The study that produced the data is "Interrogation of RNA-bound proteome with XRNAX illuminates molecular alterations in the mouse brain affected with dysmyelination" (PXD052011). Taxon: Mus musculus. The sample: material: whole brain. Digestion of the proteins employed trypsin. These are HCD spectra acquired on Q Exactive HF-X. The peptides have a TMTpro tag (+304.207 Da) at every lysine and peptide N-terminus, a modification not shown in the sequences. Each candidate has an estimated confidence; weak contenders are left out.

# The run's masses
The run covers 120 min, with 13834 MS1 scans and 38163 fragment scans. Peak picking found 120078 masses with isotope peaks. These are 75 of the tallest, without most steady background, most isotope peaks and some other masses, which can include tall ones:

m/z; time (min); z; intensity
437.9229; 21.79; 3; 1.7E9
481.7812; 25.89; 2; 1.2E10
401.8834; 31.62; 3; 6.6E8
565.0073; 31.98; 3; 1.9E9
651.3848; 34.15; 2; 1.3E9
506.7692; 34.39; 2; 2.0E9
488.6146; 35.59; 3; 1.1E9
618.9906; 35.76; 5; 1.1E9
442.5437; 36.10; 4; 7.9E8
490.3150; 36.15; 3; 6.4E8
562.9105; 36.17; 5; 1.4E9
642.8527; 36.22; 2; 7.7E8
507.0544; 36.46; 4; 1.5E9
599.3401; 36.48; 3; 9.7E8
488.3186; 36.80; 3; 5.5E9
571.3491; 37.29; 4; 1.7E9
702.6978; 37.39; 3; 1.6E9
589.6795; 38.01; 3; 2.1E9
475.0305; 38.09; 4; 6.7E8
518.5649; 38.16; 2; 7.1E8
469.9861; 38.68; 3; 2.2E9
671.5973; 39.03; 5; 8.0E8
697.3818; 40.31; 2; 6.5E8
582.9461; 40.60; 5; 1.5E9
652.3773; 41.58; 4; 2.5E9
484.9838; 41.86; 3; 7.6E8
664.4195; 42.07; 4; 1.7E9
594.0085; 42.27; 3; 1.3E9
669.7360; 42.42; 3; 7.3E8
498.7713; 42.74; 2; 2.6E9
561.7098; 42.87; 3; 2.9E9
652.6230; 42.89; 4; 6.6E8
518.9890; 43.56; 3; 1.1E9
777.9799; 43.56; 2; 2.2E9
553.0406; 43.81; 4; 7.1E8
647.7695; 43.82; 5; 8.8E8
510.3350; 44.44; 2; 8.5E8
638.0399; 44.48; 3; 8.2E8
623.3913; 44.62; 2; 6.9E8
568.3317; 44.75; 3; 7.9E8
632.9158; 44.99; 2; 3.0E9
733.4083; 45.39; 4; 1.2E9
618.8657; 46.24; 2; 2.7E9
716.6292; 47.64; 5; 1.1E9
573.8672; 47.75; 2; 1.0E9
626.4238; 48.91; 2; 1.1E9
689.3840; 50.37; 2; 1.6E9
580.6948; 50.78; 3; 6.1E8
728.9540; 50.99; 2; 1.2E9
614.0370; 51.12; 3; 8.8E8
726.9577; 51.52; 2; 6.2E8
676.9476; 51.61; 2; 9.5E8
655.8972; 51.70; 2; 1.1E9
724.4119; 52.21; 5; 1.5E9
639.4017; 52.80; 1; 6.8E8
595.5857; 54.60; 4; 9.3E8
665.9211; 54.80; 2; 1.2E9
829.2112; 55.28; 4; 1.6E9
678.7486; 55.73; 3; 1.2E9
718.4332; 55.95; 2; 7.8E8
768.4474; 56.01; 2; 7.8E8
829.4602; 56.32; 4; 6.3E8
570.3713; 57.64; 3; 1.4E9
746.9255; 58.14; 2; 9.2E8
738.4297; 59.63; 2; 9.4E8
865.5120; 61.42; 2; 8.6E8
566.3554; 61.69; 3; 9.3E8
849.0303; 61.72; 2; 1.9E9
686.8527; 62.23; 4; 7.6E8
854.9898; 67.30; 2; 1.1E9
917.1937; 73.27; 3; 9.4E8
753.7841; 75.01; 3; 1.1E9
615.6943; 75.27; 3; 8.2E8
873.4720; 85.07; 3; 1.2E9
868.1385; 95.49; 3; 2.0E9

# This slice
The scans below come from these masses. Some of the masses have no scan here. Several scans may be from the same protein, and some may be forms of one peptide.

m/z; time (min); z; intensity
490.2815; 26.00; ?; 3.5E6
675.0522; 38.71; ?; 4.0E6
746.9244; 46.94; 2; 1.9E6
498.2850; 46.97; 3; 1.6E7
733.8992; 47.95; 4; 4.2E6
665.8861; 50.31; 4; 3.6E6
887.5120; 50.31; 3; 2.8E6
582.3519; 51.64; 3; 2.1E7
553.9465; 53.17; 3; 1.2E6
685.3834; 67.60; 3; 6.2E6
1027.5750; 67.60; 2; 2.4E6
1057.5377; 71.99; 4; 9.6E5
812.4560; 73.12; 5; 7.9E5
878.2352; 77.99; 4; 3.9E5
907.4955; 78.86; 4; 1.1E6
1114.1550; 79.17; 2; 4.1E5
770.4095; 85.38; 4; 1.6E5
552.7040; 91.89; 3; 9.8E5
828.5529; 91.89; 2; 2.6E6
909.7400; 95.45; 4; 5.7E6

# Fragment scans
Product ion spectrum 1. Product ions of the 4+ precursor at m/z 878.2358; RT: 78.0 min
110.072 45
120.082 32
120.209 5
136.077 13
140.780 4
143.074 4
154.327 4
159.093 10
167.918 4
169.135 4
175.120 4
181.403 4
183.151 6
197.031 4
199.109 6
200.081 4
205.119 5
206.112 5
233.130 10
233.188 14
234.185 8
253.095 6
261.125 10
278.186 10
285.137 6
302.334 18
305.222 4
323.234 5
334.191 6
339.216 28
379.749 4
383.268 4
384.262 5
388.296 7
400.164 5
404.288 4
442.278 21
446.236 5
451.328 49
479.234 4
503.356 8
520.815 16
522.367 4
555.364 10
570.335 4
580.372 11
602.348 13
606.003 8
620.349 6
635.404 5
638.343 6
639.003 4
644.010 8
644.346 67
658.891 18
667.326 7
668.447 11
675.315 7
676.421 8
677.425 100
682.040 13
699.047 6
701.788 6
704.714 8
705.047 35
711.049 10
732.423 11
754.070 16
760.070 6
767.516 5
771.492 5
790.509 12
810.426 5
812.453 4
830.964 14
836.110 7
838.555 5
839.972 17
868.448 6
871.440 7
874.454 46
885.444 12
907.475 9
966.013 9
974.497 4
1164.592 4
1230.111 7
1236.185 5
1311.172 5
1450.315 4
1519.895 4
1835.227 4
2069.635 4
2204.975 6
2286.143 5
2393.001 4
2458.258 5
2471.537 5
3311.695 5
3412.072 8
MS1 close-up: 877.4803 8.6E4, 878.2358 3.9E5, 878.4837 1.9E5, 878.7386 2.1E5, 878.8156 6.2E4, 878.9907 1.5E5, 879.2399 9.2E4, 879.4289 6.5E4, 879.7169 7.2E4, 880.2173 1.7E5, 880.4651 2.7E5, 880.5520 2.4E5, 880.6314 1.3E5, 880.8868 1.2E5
Best candidate: KGMDYLFSQHDLSFLDDVIPEK
Probability: 99%
Matched peaks: H immonium = 110.07 | F immonium = 120.08 | Y immonium = 136.08 | int(HD) = 253.10 | y3²⁺ = 339.22 | y1 = 451.33 | b4²⁺ = 520.82 | y2 = 580.37 | b5²⁺ = 602.35 | b10³⁺ = 606.00 | b11³⁺ = 644.35 | b6²⁺ = 658.89 | y3 = 677.43 | b12³⁺ = 682.04 | b13³⁺ = 711.05 | b7²⁺ = 732.42 | b14³⁺ = 760.07 | y4 = 790.51 | b9-H2O²⁺ = 830.96 | b16³⁺ = 836.11 | b9²⁺ = 839.97 | b17³⁺ = 874.45 | b18³⁺ = 907.48 | b11²⁺ = 966.01 | b17²⁺ = 1311.17

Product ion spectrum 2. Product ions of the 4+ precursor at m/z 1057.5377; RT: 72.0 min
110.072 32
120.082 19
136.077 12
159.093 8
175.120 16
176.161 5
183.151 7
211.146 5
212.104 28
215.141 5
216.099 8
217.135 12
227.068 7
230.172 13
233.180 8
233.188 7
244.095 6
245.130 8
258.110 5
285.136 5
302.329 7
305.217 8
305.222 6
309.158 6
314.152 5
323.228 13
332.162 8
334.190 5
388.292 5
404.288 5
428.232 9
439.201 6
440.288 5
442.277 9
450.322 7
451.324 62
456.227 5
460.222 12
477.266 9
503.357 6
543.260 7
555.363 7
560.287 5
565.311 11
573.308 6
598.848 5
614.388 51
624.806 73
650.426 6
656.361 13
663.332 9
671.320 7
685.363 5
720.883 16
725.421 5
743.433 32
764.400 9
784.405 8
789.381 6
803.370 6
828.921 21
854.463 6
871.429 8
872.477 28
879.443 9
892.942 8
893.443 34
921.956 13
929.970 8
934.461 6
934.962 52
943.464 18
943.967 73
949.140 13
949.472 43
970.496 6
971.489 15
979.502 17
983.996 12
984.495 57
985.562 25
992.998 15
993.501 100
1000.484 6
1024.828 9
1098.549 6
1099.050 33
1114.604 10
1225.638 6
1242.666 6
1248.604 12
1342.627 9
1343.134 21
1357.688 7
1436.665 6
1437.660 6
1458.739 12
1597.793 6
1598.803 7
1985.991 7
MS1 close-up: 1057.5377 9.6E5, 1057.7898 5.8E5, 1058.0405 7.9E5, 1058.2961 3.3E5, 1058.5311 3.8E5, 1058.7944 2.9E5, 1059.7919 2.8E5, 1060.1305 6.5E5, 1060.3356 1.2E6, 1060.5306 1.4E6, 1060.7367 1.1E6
Best candidate: GDADTKDESEETVPNPFSQLTDQELEEYK
Probability: 99%
Matched peaks: F immonium = 120.08 | Y immonium = 136.08 | int(PN) = 212.10 | int(LT) = 215.14 | int(SQ) = 216.10 | int(PF-CO) = 217.14 | int(DQ) = 244.10 | int(PF) = 245.13 | int(QE) = 258.11 | cleaved tag = 305.22 | int(PNP) = 309.16 | int(PFS-H2O) = 314.15 | int(PFS) = 332.16 | y4-NH3²⁺ = 428.23 | y1 = 451.32 | int(PNPF) = 456.23 | int(PFSQ) = 460.22 | b2 = 477.27 | int(PNPFS) = 543.26 | int(PFSQL) = 573.31 | b6²⁺ = 598.85 | y2 = 614.39 | b7²⁺ = 656.36 | b4 = 663.33 | int(PNPFSQ) = 671.32 | b8²⁺ = 720.88 | y3-H2O = 725.42 | y3 = 743.43 | b9²⁺ = 764.40 | b10²⁺ = 828.92 | y4-H2O = 854.46 | y4 = 872.48 | b11²⁺ = 893.44 | b12-H2O²⁺ = 934.96 | b12²⁺ = 943.97 | b13-H2O²⁺ = 984.50 | y5 = 985.56 | b13²⁺ = 993.50 | b15²⁺ = 1099.05 | y6 = 1114.60 | y7-NH3 = 1225.64 | y7 = 1242.67 | y8 = 1357.69 | y9 = 1458.74 | b13 = 1985.99

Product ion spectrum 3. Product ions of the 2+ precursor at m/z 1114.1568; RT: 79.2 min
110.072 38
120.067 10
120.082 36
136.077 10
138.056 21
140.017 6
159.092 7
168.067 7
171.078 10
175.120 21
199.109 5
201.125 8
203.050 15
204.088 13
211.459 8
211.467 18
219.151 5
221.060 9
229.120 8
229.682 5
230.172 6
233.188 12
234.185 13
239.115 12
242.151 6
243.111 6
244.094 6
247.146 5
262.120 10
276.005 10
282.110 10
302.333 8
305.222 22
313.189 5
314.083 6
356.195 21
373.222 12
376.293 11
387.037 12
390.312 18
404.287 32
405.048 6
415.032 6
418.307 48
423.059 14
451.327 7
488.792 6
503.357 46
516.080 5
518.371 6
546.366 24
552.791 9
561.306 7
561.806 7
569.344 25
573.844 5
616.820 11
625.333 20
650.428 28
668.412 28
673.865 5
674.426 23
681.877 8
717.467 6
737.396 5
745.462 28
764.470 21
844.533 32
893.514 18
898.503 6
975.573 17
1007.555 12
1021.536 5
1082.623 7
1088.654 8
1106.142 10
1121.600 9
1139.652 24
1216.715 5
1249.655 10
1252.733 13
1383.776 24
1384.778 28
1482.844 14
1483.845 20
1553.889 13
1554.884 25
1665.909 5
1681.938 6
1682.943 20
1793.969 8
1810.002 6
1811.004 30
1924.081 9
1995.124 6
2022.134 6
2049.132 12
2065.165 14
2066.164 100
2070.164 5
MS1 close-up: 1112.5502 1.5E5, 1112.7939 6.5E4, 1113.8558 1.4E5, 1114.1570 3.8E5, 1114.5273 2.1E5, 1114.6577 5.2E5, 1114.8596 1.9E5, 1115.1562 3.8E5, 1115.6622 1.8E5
Best candidate: LQQAVMLGALTEVPVPTR
Probability: 99%
Matched peaks: y1 = 175.12 | int(LGA) = 242.15 | y3-NH3 = 356.20 | y3 = 373.22 | a1 = 390.31 | b1 = 418.31 | a2 = 518.37 | b2 = 546.37 | y5 = 569.34 | y6 = 668.41 | b3 = 674.43 | a4 = 717.47 | b4 = 745.46 | b5 = 844.53 | y8 = 898.50 | b6 = 975.57 | y10 = 1082.62 | b7 = 1088.65 | y11 = 1139.65 | b9 = 1216.72 | y12 = 1252.73 | y13 = 1383.78 | y13 M+1 = 1384.78 | y14 = 1482.84 | y14 M+1 = 1483.85 | y15 = 1553.89 | y16 = 1681.94 | y17 = 1810.00

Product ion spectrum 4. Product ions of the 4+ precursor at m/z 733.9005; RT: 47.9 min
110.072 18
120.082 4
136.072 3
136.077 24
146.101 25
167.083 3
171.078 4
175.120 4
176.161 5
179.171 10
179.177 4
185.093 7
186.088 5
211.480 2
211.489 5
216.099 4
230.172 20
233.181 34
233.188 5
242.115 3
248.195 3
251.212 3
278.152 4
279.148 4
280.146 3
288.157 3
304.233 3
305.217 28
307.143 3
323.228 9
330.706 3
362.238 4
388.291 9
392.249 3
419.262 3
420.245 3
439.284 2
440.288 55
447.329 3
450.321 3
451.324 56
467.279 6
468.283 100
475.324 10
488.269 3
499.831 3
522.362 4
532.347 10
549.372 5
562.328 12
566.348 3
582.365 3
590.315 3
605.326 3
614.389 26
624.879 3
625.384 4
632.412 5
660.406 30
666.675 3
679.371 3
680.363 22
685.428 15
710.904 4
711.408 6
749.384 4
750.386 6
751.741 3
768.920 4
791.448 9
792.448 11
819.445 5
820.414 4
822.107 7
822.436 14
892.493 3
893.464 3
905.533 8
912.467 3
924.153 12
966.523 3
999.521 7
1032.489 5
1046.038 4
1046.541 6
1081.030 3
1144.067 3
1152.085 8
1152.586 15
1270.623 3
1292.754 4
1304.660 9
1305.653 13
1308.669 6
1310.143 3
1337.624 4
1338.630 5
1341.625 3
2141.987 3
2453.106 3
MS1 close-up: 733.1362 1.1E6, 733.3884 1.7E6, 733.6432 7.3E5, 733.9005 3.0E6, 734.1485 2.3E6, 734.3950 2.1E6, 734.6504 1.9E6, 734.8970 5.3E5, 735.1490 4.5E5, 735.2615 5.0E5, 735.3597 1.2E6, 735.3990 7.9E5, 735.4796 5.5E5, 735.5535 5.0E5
Best candidate: GLGQMTTNADTDGDSYKDK as its M+3 isotope
Probability: 75%
Also possible: GLGQMTTN[Deamidated]ADTDGDSYKDK as its M+2 isotope (15%)
Matched peaks for the leading candidate: Y immonium = 136.08 | cleaved tag = 305.22 | b1 = 362.24 | a2 = 447.33 | y1 = 451.32 | b2 = 475.32 | y3²⁺ = 499.83 | b3 = 532.35 | y2 = 566.35 | y5²⁺ = 624.88 | y5²⁺ M+1 = 625.38 | a4 = 632.41 | b4 = 660.41 | y7²⁺ = 710.90 | y7²⁺ M+1 = 711.41 | b5 = 791.45 | b5 M+1 = 792.45 | b6 = 892.49

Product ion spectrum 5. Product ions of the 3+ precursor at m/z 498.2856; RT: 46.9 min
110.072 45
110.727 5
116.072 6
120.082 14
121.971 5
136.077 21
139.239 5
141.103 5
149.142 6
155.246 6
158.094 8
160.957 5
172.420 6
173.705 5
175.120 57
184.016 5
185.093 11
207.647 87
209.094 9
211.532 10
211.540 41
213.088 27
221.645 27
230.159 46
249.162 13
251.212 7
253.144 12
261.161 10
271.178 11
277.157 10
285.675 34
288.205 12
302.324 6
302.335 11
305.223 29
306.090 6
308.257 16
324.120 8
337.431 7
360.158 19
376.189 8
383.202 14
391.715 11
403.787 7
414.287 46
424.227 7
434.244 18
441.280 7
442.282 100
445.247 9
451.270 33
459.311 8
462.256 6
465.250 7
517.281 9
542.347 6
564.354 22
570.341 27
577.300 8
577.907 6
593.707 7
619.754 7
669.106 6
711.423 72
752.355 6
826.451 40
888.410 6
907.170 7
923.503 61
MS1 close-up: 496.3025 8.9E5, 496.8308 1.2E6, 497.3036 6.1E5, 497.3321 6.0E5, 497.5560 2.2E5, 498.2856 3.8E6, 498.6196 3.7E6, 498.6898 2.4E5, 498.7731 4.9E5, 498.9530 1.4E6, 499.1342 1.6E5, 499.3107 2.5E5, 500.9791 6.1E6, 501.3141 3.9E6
Best candidate: HQPDFIYLR
Probability: 99%
Matched peaks: H immonium = 110.07 | F immonium = 120.08 | Y immonium = 136.08 | y1-NH3 = 158.09 | y1 = 175.12 | int(PD-CO) = 185.09 | int(PD) = 213.09 | b1²⁺ = 221.65 | int(FI) = 261.16 | y2-NH3 = 271.18 | b2-NH3²⁺ = 277.16 | b2²⁺ = 285.68 | y2 = 288.21 | int(PDF) = 360.16 | int(DFI) = 376.19 | b4-NH3²⁺ = 383.20 | b4²⁺ = 391.72 | int(FIY) = 424.23 | y3-NH3 = 434.24 | y3 = 451.27 | y7²⁺ = 462.26 | b5²⁺ = 465.25 | y8-H2O²⁺ = 517.28 | a2 = 542.35 | y4 = 564.35 | b2 = 570.34 | y5 = 711.42 | y6 = 826.45 | y7 = 923.50

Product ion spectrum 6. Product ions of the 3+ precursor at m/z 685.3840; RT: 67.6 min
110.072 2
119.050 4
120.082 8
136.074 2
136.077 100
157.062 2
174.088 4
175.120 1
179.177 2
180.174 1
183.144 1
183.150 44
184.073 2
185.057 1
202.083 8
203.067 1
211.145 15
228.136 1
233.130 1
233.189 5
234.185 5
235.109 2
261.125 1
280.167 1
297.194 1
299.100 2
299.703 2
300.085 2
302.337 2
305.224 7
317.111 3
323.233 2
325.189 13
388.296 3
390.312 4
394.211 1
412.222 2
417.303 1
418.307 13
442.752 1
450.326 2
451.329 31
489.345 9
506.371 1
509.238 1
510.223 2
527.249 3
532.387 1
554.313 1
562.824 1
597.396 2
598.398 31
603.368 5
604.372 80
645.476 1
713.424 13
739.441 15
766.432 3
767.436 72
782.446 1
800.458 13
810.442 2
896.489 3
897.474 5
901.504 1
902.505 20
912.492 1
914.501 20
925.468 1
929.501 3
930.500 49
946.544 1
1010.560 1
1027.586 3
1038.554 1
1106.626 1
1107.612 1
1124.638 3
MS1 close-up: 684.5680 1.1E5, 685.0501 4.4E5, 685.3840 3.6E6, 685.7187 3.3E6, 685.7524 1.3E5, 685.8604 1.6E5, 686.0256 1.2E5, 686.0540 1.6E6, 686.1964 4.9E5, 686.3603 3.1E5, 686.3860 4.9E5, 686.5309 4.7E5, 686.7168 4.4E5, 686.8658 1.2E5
Best candidate: LADYYPINSDFK
Probability: 99%
Matched peaks: F immonium = 120.08 | Y immonium = 136.08 | int(NS-CO) = 174.09 | int(PI-CO) = 183.15 | int(NS-H2O) = 184.07 | int(SD-H2O) = 185.06 | int(NS) = 202.08 | int(SD) = 203.07 | int(PI) = 211.15 | int(IN) = 228.14 | int(YP-CO) = 233.13 | int(YP) = 261.13 | int(NSD-H2O) = 299.10 | y2²⁺ = 299.70 | int(NSD) = 317.11 | int(PIN) = 325.19 | a1 = 390.31 | int(PINS) = 412.22 | b1 = 418.31 | y1 = 451.33 | b2 = 489.35 | int(PINSD) = 527.25 | y7-NH3²⁺ = 554.31 | y7²⁺ = 562.82 | y2 = 598.40 | b3 = 604.37 | y3 = 713.42 | a4 = 739.44 | b4 = 767.44 | y4-H2O = 782.45 | y4 = 800.46 | y5-H2O = 896.49 | y5-NH3 = 897.47 | a5 = 902.51 | b5-H2O = 912.49 | y5 = 914.50 | b5 = 930.50 | y6-NH3 = 1010.56 | y6 = 1027.59 | y7-H2O = 1106.63 | y7-NH3 = 1107.61 | y7 = 1124.64

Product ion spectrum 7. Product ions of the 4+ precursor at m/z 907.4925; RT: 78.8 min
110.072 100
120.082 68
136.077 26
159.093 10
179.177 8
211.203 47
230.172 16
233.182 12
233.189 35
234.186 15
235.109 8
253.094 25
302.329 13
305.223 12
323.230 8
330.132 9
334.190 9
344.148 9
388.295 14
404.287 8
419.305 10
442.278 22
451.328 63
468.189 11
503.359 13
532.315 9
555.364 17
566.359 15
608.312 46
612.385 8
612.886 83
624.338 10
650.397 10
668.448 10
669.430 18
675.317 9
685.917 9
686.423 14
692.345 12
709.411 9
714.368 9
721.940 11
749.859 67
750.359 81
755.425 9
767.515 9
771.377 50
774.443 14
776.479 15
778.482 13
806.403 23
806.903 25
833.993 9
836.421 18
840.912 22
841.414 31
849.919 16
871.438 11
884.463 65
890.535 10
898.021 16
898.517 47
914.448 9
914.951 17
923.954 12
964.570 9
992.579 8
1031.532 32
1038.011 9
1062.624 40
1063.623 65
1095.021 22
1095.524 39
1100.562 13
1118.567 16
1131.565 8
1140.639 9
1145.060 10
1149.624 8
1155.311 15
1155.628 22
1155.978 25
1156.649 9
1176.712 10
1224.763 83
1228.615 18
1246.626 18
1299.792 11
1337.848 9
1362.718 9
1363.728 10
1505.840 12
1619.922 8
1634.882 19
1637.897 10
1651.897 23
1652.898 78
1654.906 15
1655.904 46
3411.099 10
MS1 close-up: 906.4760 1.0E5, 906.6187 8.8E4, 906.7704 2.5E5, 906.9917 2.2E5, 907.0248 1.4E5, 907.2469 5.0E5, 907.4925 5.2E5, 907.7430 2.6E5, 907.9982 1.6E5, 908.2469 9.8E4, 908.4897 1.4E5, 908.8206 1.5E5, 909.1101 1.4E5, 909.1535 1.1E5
Best candidate: GMDYLFSQHDLSFLDDVIPEKDK as its M+2 isotope
Probability: 99%
Matched peaks: H immonium = 110.07 | F immonium = 120.08 | Y immonium = 136.08 | int(FS) = 235.11 | int(HD) = 253.09 | int(DDV) = 330.13 | int(LDD) = 344.15 | y1 = 451.33 | int(SQHD) = 468.19 | y2 = 566.36 | b3 = 608.31 | y5²⁺ = 612.89 | y6²⁺ = 669.43 | b9²⁺ = 692.35 | b10²⁺ = 749.86 | b10²⁺ M+1 = 750.36 | b4 = 771.38 | int(PEKD) = 774.44 | y8²⁺ = 776.48 | b11²⁺ = 806.40 | b11²⁺ M+1 = 806.90 | y9²⁺ = 833.99 | b12-H2O²⁺ = 840.91 | b12-NH3²⁺ = 841.41 | b12²⁺ = 849.92 | b5 = 884.46 | y10²⁺ = 890.54 | b13-H2O²⁺ = 914.45 | b13-NH3²⁺ = 914.95 | b6 = 1031.53 | b16²⁺ = 1095.02 | b16²⁺ M+1 = 1095.52 | b7-H2O = 1100.56 | b7 = 1118.57 | y5 = 1224.76 | b8-H2O = 1228.62 | b8 = 1246.63 | y6 = 1337.85

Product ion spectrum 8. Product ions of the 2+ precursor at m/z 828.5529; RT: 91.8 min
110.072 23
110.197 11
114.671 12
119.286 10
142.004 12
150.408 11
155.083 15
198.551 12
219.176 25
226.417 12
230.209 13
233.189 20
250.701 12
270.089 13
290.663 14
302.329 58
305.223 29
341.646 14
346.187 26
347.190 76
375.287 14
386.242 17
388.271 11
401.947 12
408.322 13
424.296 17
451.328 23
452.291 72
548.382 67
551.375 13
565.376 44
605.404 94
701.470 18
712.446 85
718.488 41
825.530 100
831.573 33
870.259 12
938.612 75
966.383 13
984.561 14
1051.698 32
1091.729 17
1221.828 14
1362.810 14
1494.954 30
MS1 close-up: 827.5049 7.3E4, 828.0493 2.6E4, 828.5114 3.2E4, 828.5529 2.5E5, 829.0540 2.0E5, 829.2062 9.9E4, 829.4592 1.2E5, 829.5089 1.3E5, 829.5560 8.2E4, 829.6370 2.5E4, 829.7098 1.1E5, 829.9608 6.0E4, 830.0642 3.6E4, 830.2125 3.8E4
Best candidate: FLFILLGPK
Probability: 99%
Matched peaks: int(GP) = 155.08 | a1 = 424.30 | y1 = 451.33 | b1 = 452.29 | y2 = 548.38 | b2 = 565.38 | y3 = 605.40 | y4-NH3 = 701.47 | b3 = 712.45 | y4 = 718.49 | b4 = 825.53 | y5 = 831.57 | b5 = 938.61 | b6 = 1051.70 | y7 = 1091.73

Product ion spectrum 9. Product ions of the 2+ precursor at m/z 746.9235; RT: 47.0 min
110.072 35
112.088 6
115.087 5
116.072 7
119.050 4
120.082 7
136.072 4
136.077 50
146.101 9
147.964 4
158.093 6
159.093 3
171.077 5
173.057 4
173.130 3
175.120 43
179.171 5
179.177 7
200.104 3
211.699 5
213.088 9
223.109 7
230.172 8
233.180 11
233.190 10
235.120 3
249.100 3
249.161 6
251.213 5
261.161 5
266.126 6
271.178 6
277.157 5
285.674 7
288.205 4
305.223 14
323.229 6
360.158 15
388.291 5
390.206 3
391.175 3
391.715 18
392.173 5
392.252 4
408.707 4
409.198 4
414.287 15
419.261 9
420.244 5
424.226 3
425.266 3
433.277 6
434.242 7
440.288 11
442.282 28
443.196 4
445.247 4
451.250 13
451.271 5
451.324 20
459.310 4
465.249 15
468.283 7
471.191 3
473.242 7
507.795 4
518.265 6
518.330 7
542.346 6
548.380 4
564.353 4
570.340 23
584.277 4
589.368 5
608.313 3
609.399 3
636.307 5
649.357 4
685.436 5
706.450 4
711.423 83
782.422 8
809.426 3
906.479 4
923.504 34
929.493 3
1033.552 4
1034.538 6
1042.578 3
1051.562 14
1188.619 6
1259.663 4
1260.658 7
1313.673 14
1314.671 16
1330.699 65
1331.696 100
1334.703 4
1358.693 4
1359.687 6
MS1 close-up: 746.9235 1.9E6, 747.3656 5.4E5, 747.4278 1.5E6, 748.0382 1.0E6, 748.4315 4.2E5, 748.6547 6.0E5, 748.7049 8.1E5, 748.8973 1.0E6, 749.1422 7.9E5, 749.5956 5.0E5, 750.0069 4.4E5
Same neutral mass as scan 5, at another charge and at about the same time. Recurring here: scan 5's b4²⁺, b5²⁺, y1, y2, y3, y4, y5 and y7.
Best candidate: HQPDFIYLR
Probability: 99%
Matched peaks: H immonium = 110.07 | R-NH3 immonium = 112.09 | F immonium = 120.08 | Y immonium = 136.08 | y1-NH3 = 158.09 | y1 = 175.12 | y2-NH3 = 271.18 | y2 = 288.21 | int(PDF) = 360.16 | b4²⁺ = 391.72 | a1 = 414.29 | int(FIY) = 424.23 | y3-NH3 = 434.24 | b1 = 442.28 | y3 = 451.27 | b5²⁺ = 465.25 | int(PDFI) = 473.24 | a2 = 542.35 | y4 = 564.35 | b2 = 570.34 | int(PDFIY) = 636.31 | y5 = 711.42 | b4 = 782.42 | y6-NH3 = 809.43 | y7-NH3 = 906.48 | y7 = 923.50 | b5 = 929.49 | y8-H2O = 1033.55 | y8-NH3 = 1034.54 | b6 = 1042.58 | y8 = 1051.56 | b7-NH3 = 1188.62

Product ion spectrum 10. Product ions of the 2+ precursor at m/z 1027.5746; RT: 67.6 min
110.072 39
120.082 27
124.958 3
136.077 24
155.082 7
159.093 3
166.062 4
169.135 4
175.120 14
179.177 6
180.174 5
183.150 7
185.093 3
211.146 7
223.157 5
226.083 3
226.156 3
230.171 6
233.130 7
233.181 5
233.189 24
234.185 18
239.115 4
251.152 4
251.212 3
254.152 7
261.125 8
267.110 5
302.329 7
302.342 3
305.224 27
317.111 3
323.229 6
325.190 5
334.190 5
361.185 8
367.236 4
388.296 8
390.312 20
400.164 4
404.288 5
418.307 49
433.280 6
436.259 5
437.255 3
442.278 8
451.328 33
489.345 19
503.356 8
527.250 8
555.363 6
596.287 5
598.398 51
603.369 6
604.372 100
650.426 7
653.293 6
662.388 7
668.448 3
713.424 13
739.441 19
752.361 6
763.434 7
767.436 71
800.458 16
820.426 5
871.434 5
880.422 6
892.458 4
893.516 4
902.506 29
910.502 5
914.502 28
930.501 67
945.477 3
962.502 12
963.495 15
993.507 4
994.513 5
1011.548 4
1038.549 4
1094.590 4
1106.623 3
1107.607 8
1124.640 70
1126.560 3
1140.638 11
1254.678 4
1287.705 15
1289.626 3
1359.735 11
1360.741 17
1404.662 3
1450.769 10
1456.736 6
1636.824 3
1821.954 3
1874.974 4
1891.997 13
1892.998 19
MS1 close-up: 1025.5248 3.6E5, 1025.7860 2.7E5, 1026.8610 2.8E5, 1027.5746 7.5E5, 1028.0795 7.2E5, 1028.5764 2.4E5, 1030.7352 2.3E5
Same neutral mass as scan 6, in a different charge state and at about the same time. Recurring here: that scan's b4, b5, y1, y2, y3, y4, y5 and y7.
Best candidate: LADYYPINSDFK
Probability: 99%
Matched peaks: F immonium = 120.08 | Y immonium = 136.08 | int(PI-CO) = 183.15 | int(PI) = 211.15 | int(YP-CO) = 233.13 | int(YP) = 261.13 | int(NSD) = 317.11 | int(PIN) = 325.19 | a1 = 390.31 | b1 = 418.31 | y1 = 451.33 | b2 = 489.35 | int(PINSD) = 527.25 | y2 = 598.40 | b3 = 604.37 | y3 = 713.42 | a4 = 739.44 | b4 = 767.44 | y4 = 800.46 | a5 = 902.51 | y5 = 914.50 | b5 = 930.50 | y7-H2O = 1106.62 | y7-NH3 = 1107.61 | y7 = 1124.64 | b7 = 1140.64 | b8 = 1254.68 | y8 = 1287.71 | y9 = 1450.77 | b10 = 1456.74 | y11 = 1636.82

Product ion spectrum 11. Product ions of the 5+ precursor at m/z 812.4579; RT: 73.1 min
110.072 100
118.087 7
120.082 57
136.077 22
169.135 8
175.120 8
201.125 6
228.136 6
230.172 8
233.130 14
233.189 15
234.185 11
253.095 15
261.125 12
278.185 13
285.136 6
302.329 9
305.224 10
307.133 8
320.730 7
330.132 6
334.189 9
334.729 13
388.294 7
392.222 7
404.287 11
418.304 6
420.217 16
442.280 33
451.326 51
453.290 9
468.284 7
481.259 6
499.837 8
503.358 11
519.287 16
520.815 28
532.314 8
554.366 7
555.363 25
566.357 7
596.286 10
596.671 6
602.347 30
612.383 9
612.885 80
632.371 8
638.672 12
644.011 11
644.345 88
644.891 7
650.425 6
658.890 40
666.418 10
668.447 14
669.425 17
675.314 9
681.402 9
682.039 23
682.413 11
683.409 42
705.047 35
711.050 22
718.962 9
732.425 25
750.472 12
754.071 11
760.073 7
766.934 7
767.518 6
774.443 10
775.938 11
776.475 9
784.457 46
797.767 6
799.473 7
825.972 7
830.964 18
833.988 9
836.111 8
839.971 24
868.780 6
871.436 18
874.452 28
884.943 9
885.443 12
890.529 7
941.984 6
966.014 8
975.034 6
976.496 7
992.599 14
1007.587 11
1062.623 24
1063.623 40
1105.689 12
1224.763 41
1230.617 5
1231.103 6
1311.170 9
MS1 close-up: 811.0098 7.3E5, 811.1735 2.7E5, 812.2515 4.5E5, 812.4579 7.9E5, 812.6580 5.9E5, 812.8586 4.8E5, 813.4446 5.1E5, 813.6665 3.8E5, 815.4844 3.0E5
Best candidate: KGMDYLFSQHDLSFLDDVIPEKDK as its M+1 isotope
Probability: 99%
Matched peaks: H immonium = 110.07 | F immonium = 120.08 | Y immonium = 136.08 | int(LS) = 201.13 | int(HD) = 253.10 | int(DDV) = 330.13 | y1 = 451.33 | y3²⁺ = 499.84 | b4²⁺ = 520.82 | y2 = 566.36 | b5²⁺ = 602.35 | y5²⁺ = 612.89 | b11³⁺ = 644.35 | b6²⁺ = 658.89 | y6²⁺ = 669.43 | b12³⁺ = 682.04 | b13³⁺ = 711.05 | y7²⁺ = 718.96 | b7²⁺ = 732.43 | b14³⁺ = 760.07 | b8-H2O²⁺ = 766.93 | int(PEKD) = 774.44 | b8²⁺ = 775.94 | y8²⁺ = 776.48 | b15³⁺ = 797.77 | b9-H2O²⁺ = 830.96 | y9²⁺ = 833.99 | b16³⁺ = 836.11 | b9²⁺ = 839.97 | b17³⁺ = 874.45 | y10²⁺ = 890.53 | b11²⁺ = 966.01 | y12²⁺ = 1007.59 | y5 = 1224.76 | b17²⁺ = 1311.17

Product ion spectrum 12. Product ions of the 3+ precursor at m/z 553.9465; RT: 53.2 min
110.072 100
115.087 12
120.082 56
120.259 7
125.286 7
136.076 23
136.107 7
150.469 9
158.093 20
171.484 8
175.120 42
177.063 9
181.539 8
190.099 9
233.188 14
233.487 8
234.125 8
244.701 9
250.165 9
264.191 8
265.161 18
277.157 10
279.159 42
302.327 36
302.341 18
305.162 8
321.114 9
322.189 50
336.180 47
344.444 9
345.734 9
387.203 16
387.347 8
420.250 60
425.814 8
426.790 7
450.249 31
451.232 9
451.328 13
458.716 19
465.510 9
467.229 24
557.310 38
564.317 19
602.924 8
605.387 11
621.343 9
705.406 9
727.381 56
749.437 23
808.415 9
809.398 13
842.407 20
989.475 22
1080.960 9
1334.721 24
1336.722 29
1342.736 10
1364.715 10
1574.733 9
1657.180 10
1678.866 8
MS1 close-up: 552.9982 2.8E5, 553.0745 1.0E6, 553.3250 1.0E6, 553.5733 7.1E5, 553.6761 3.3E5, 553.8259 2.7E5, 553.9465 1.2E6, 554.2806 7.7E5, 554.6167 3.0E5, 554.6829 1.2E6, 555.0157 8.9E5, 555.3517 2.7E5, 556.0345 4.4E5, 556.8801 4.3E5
Best candidate: DHNFDYLEFR
Probability: 99%
Matched peaks: H immonium = 110.07 | F immonium = 120.08 | Y immonium = 136.08 | y1-NH3 = 158.09 | y1 = 175.12 | int(YL) = 277.16 | b2²⁺ = 279.16 | y2-NH3 = 305.16 | y2 = 322.19 | b3²⁺ = 336.18 | y3 = 451.23 | b5-NH3²⁺ = 458.72 | b5²⁺ = 467.23 | b2 = 557.31 | y4 = 564.32 | y5 = 727.38 | y6 = 842.41 | y7 = 989.48

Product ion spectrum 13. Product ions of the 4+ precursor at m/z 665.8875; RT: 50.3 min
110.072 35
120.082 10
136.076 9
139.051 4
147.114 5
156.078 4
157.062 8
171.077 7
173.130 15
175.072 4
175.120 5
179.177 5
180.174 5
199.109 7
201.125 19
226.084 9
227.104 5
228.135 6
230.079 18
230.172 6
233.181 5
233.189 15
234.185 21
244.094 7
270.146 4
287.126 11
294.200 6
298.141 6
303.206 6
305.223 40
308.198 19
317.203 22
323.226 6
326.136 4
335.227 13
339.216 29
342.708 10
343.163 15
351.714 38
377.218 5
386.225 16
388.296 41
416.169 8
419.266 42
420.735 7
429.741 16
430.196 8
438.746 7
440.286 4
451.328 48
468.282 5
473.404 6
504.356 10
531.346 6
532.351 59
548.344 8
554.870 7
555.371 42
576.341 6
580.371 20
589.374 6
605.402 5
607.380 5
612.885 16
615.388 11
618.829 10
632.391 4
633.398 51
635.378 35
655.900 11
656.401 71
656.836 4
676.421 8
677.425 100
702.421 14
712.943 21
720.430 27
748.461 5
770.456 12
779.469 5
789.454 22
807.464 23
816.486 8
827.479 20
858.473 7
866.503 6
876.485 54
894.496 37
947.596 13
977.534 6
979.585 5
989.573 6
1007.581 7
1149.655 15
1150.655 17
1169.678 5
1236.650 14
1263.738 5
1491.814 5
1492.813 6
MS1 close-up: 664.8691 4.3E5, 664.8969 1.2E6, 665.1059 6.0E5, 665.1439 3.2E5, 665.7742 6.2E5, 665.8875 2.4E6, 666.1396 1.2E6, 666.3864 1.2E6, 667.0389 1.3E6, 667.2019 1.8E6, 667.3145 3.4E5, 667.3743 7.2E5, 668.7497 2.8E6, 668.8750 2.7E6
Best candidate: NLTSSSLNDISDKPEK
Probability: 99%
Matched peaks: int(SS-H2O) = 157.06 | int(SL-CO) = 173.13 | int(SS) = 175.07 | int(PE-CO) = 199.11 | int(SL) = 201.13 | int(PE) = 227.10 | int(LN) = 228.14 | int(ND) = 230.08 | y3²⁺ = 339.22 | int(LND) = 343.16 | b1 = 419.27 | int(SLND) = 430.20 | y1 = 451.33 | a2 = 504.36 | b2 = 532.35 | int(DK) = 548.34 | y4²⁺ = 555.37 | y2 = 580.37 | a3 = 605.40 | y5²⁺ = 612.89 | b3-H2O = 615.39 | b3 = 633.40 | int(SDK) = 635.38 | y6²⁺ = 656.40 | y3 = 677.43 | b4-H2O = 702.42 | y7²⁺ = 712.94 | b4 = 720.43 | int(ISDK) = 748.46 | y8²⁺ = 770.46 | a5 = 779.47 | b5-H2O = 789.45 | b5 = 807.46 | y9²⁺ = 827.48 | a6 = 866.50 | b6-H2O = 876.49 | b6 = 894.50 | a7 = 979.59 | b7-H2O = 989.57 | b7 = 1007.58 | b9 = 1236.65

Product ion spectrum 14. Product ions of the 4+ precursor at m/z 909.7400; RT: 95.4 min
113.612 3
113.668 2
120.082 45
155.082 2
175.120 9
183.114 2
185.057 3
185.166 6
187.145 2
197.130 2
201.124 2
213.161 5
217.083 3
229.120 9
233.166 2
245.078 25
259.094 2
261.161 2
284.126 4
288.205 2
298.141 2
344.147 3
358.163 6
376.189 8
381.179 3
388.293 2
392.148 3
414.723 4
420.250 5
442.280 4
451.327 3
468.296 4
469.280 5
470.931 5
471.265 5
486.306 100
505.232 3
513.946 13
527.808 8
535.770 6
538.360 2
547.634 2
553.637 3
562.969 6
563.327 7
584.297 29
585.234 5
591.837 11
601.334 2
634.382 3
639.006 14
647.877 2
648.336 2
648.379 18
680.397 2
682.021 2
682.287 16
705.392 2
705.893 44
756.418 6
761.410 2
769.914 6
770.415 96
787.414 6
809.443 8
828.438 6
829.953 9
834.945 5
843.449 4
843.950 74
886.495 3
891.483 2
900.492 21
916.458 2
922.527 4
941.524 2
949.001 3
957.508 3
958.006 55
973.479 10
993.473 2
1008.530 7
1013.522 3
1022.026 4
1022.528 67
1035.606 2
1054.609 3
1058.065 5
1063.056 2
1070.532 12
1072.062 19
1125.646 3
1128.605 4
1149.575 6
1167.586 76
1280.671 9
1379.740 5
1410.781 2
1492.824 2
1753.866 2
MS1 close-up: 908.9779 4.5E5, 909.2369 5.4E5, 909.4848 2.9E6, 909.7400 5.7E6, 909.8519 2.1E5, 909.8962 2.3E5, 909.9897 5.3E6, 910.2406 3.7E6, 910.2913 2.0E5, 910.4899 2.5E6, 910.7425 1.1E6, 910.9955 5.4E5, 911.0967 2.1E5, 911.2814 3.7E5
Best candidate: DRHDLIAGIDEFLDEVIVLPPGEWDPTIR as its M+1 isotope
Probability: 99%
Matched peaks: F immonium = 120.08 | int(PG) = 155.08 | y1 = 175.12 | int(VI-CO) = 185.17 | int(DL-CO) = 201.12 | int(VI) = 213.16 | int(DE-CO) = 217.08 | int(DL) = 229.12 | int(FL-CO) = 233.17 | int(DE) = 245.08 | int(FL) = 261.16 | int(PGE) = 284.13 | y2 = 288.21 | int(DEV) = 344.15 | int(IDE) = 358.16 | int(FLD) = 376.19 | int(PPGE) = 381.18 | int(DEF) = 392.15 | b4²⁺ = 414.72 | b1 = 420.25 | y4-H2O = 468.30 | y4-NH3 = 469.28 | b10³⁺ = 470.93 | b5²⁺ = 471.27 | y4 = 486.31 | int(IDEF) = 505.23 | b11³⁺ = 513.95 | b6²⁺ = 527.81 | y9²⁺ = 535.77 | b12³⁺ = 562.97 | b7²⁺ = 563.33 | y10²⁺ = 584.30 | int(PGEWD) = 585.23 | b8²⁺ = 591.84 | y5 = 601.33 | b14³⁺ = 639.01 | b9²⁺ = 648.38 | b15³⁺ = 682.02 | int(PPGEWD) = 682.29 | b10²⁺ = 705.89 | b11-H2O²⁺ = 761.41 | b11²⁺ = 770.42 | y6 = 787.41 | b4 = 828.44 | b12-H2O²⁺ = 834.95 | b12²⁺ = 843.95 | b13-H2O²⁺ = 891.48 | b13²⁺ = 900.49 | y7 = 916.46 | b5 = 941.52 | b14-H2O²⁺ = 949.00 | b14²⁺ = 958.01 | y8 = 973.48 | b15-H2O²⁺ = 1013.52 | b15²⁺ = 1022.53 | b6 = 1054.61 | b16-H2O²⁺ = 1063.06 | y9 = 1070.53 | b16²⁺ = 1072.06 | b7 = 1125.65 | b17²⁺ = 1128.61 | y10-H2O = 1149.58 | y10 = 1167.59 | y11 = 1280.67 | y12 = 1379.74 | b10 = 1410.78 | y13 = 1492.82

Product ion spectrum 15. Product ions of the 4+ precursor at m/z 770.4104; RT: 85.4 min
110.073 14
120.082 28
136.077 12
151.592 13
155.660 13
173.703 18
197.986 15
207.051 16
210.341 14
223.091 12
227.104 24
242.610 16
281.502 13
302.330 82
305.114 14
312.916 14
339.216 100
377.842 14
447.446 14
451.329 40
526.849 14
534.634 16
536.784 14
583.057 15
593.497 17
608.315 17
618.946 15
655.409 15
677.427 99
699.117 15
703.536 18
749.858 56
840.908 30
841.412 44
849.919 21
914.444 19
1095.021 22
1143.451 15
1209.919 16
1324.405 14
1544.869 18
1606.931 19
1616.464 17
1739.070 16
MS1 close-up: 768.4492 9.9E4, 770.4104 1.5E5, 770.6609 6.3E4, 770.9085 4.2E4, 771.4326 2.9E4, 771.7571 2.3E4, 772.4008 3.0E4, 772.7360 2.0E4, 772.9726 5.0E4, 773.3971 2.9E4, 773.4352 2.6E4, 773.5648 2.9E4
Best candidate: GMDYLFSQHDLSFLDDVIPEK as its M+1 isotope
Probability: 85%
Also possible: something unlisted (15%)
Matched peaks: H immonium = 110.07 | F immonium = 120.08 | Y immonium = 136.08 | int(PE) = 227.10 | y3²⁺ = 339.22 | y1 = 451.33 | b3 = 608.32 | y3 = 677.43 | b10²⁺ = 749.86 | b12-H2O²⁺ = 840.91 | b12-NH3²⁺ = 841.41 | b12²⁺ = 849.92 | b13-H2O²⁺ = 914.44 | b16²⁺ = 1095.02

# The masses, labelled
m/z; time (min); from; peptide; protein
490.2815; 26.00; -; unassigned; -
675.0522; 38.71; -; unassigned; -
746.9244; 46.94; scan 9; HQPDFIYLR; Slc4a4 (or a close relative)
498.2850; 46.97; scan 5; HQPDFIYLR; Slc4a4 (or a close relative)
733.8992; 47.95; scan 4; GLGQMTTNADTDGDSYKDK as its M+3 isotope (uncertain); Add2
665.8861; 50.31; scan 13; NLTSSSLNDISDKPEK; Slc4a4
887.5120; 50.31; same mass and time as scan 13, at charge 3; NLTSSSLNDISDKPEK; Slc4a4
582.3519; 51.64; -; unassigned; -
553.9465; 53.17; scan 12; DHNFDYLEFR; Slc4a4
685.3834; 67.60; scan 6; LADYYPINSDFK; Slc4a4
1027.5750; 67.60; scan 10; LADYYPINSDFK; Slc4a4
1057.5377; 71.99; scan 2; GDADTKDESEETVPNPFSQLTDQELEEYK; Add2
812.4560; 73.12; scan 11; KGMDYLFSQHDLSFLDDVIPEKDK as its M+1 isotope; Slc4a4
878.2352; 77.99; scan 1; KGMDYLFSQHDLSFLDDVIPEK; Slc4a4
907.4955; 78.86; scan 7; GMDYLFSQHDLSFLDDVIPEKDK as its M+2 isotope; Slc4a4
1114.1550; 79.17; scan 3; LQQAVMLGALTEVPVPTR; Slc4a4
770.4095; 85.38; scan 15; GMDYLFSQHDLSFLDDVIPEK as its M+1 isotope; Slc4a4
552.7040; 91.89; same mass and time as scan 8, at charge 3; FLFILLGPK; Slc4a4
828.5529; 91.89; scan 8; FLFILLGPK; Slc4a4
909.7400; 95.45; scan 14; DRHDLIAGIDEFLDEVIVLPPGEWDPTIR as its M+1 isotope; Slc4a4

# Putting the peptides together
- Scans 1, 3, 5, 6, 7, 8, 9, 10, 11, 12, 13, 14 and 15: 11 peptides of Electrogenic sodium bicarbonate cotransporter 1 (Slc4a4, O88343). These scans cover residues 252-267, 305-331, 362-390, 545-554, 607-618, 935-943 and 988-1011 of its 1079 residues. 1 of the peptides could also come from a close relative.
- Scans 2 and 4: 2 peptides of Beta-adducin (Add2, Q9QYB8). These scans cover residues 541-569 and 664-682 of its 725 residues.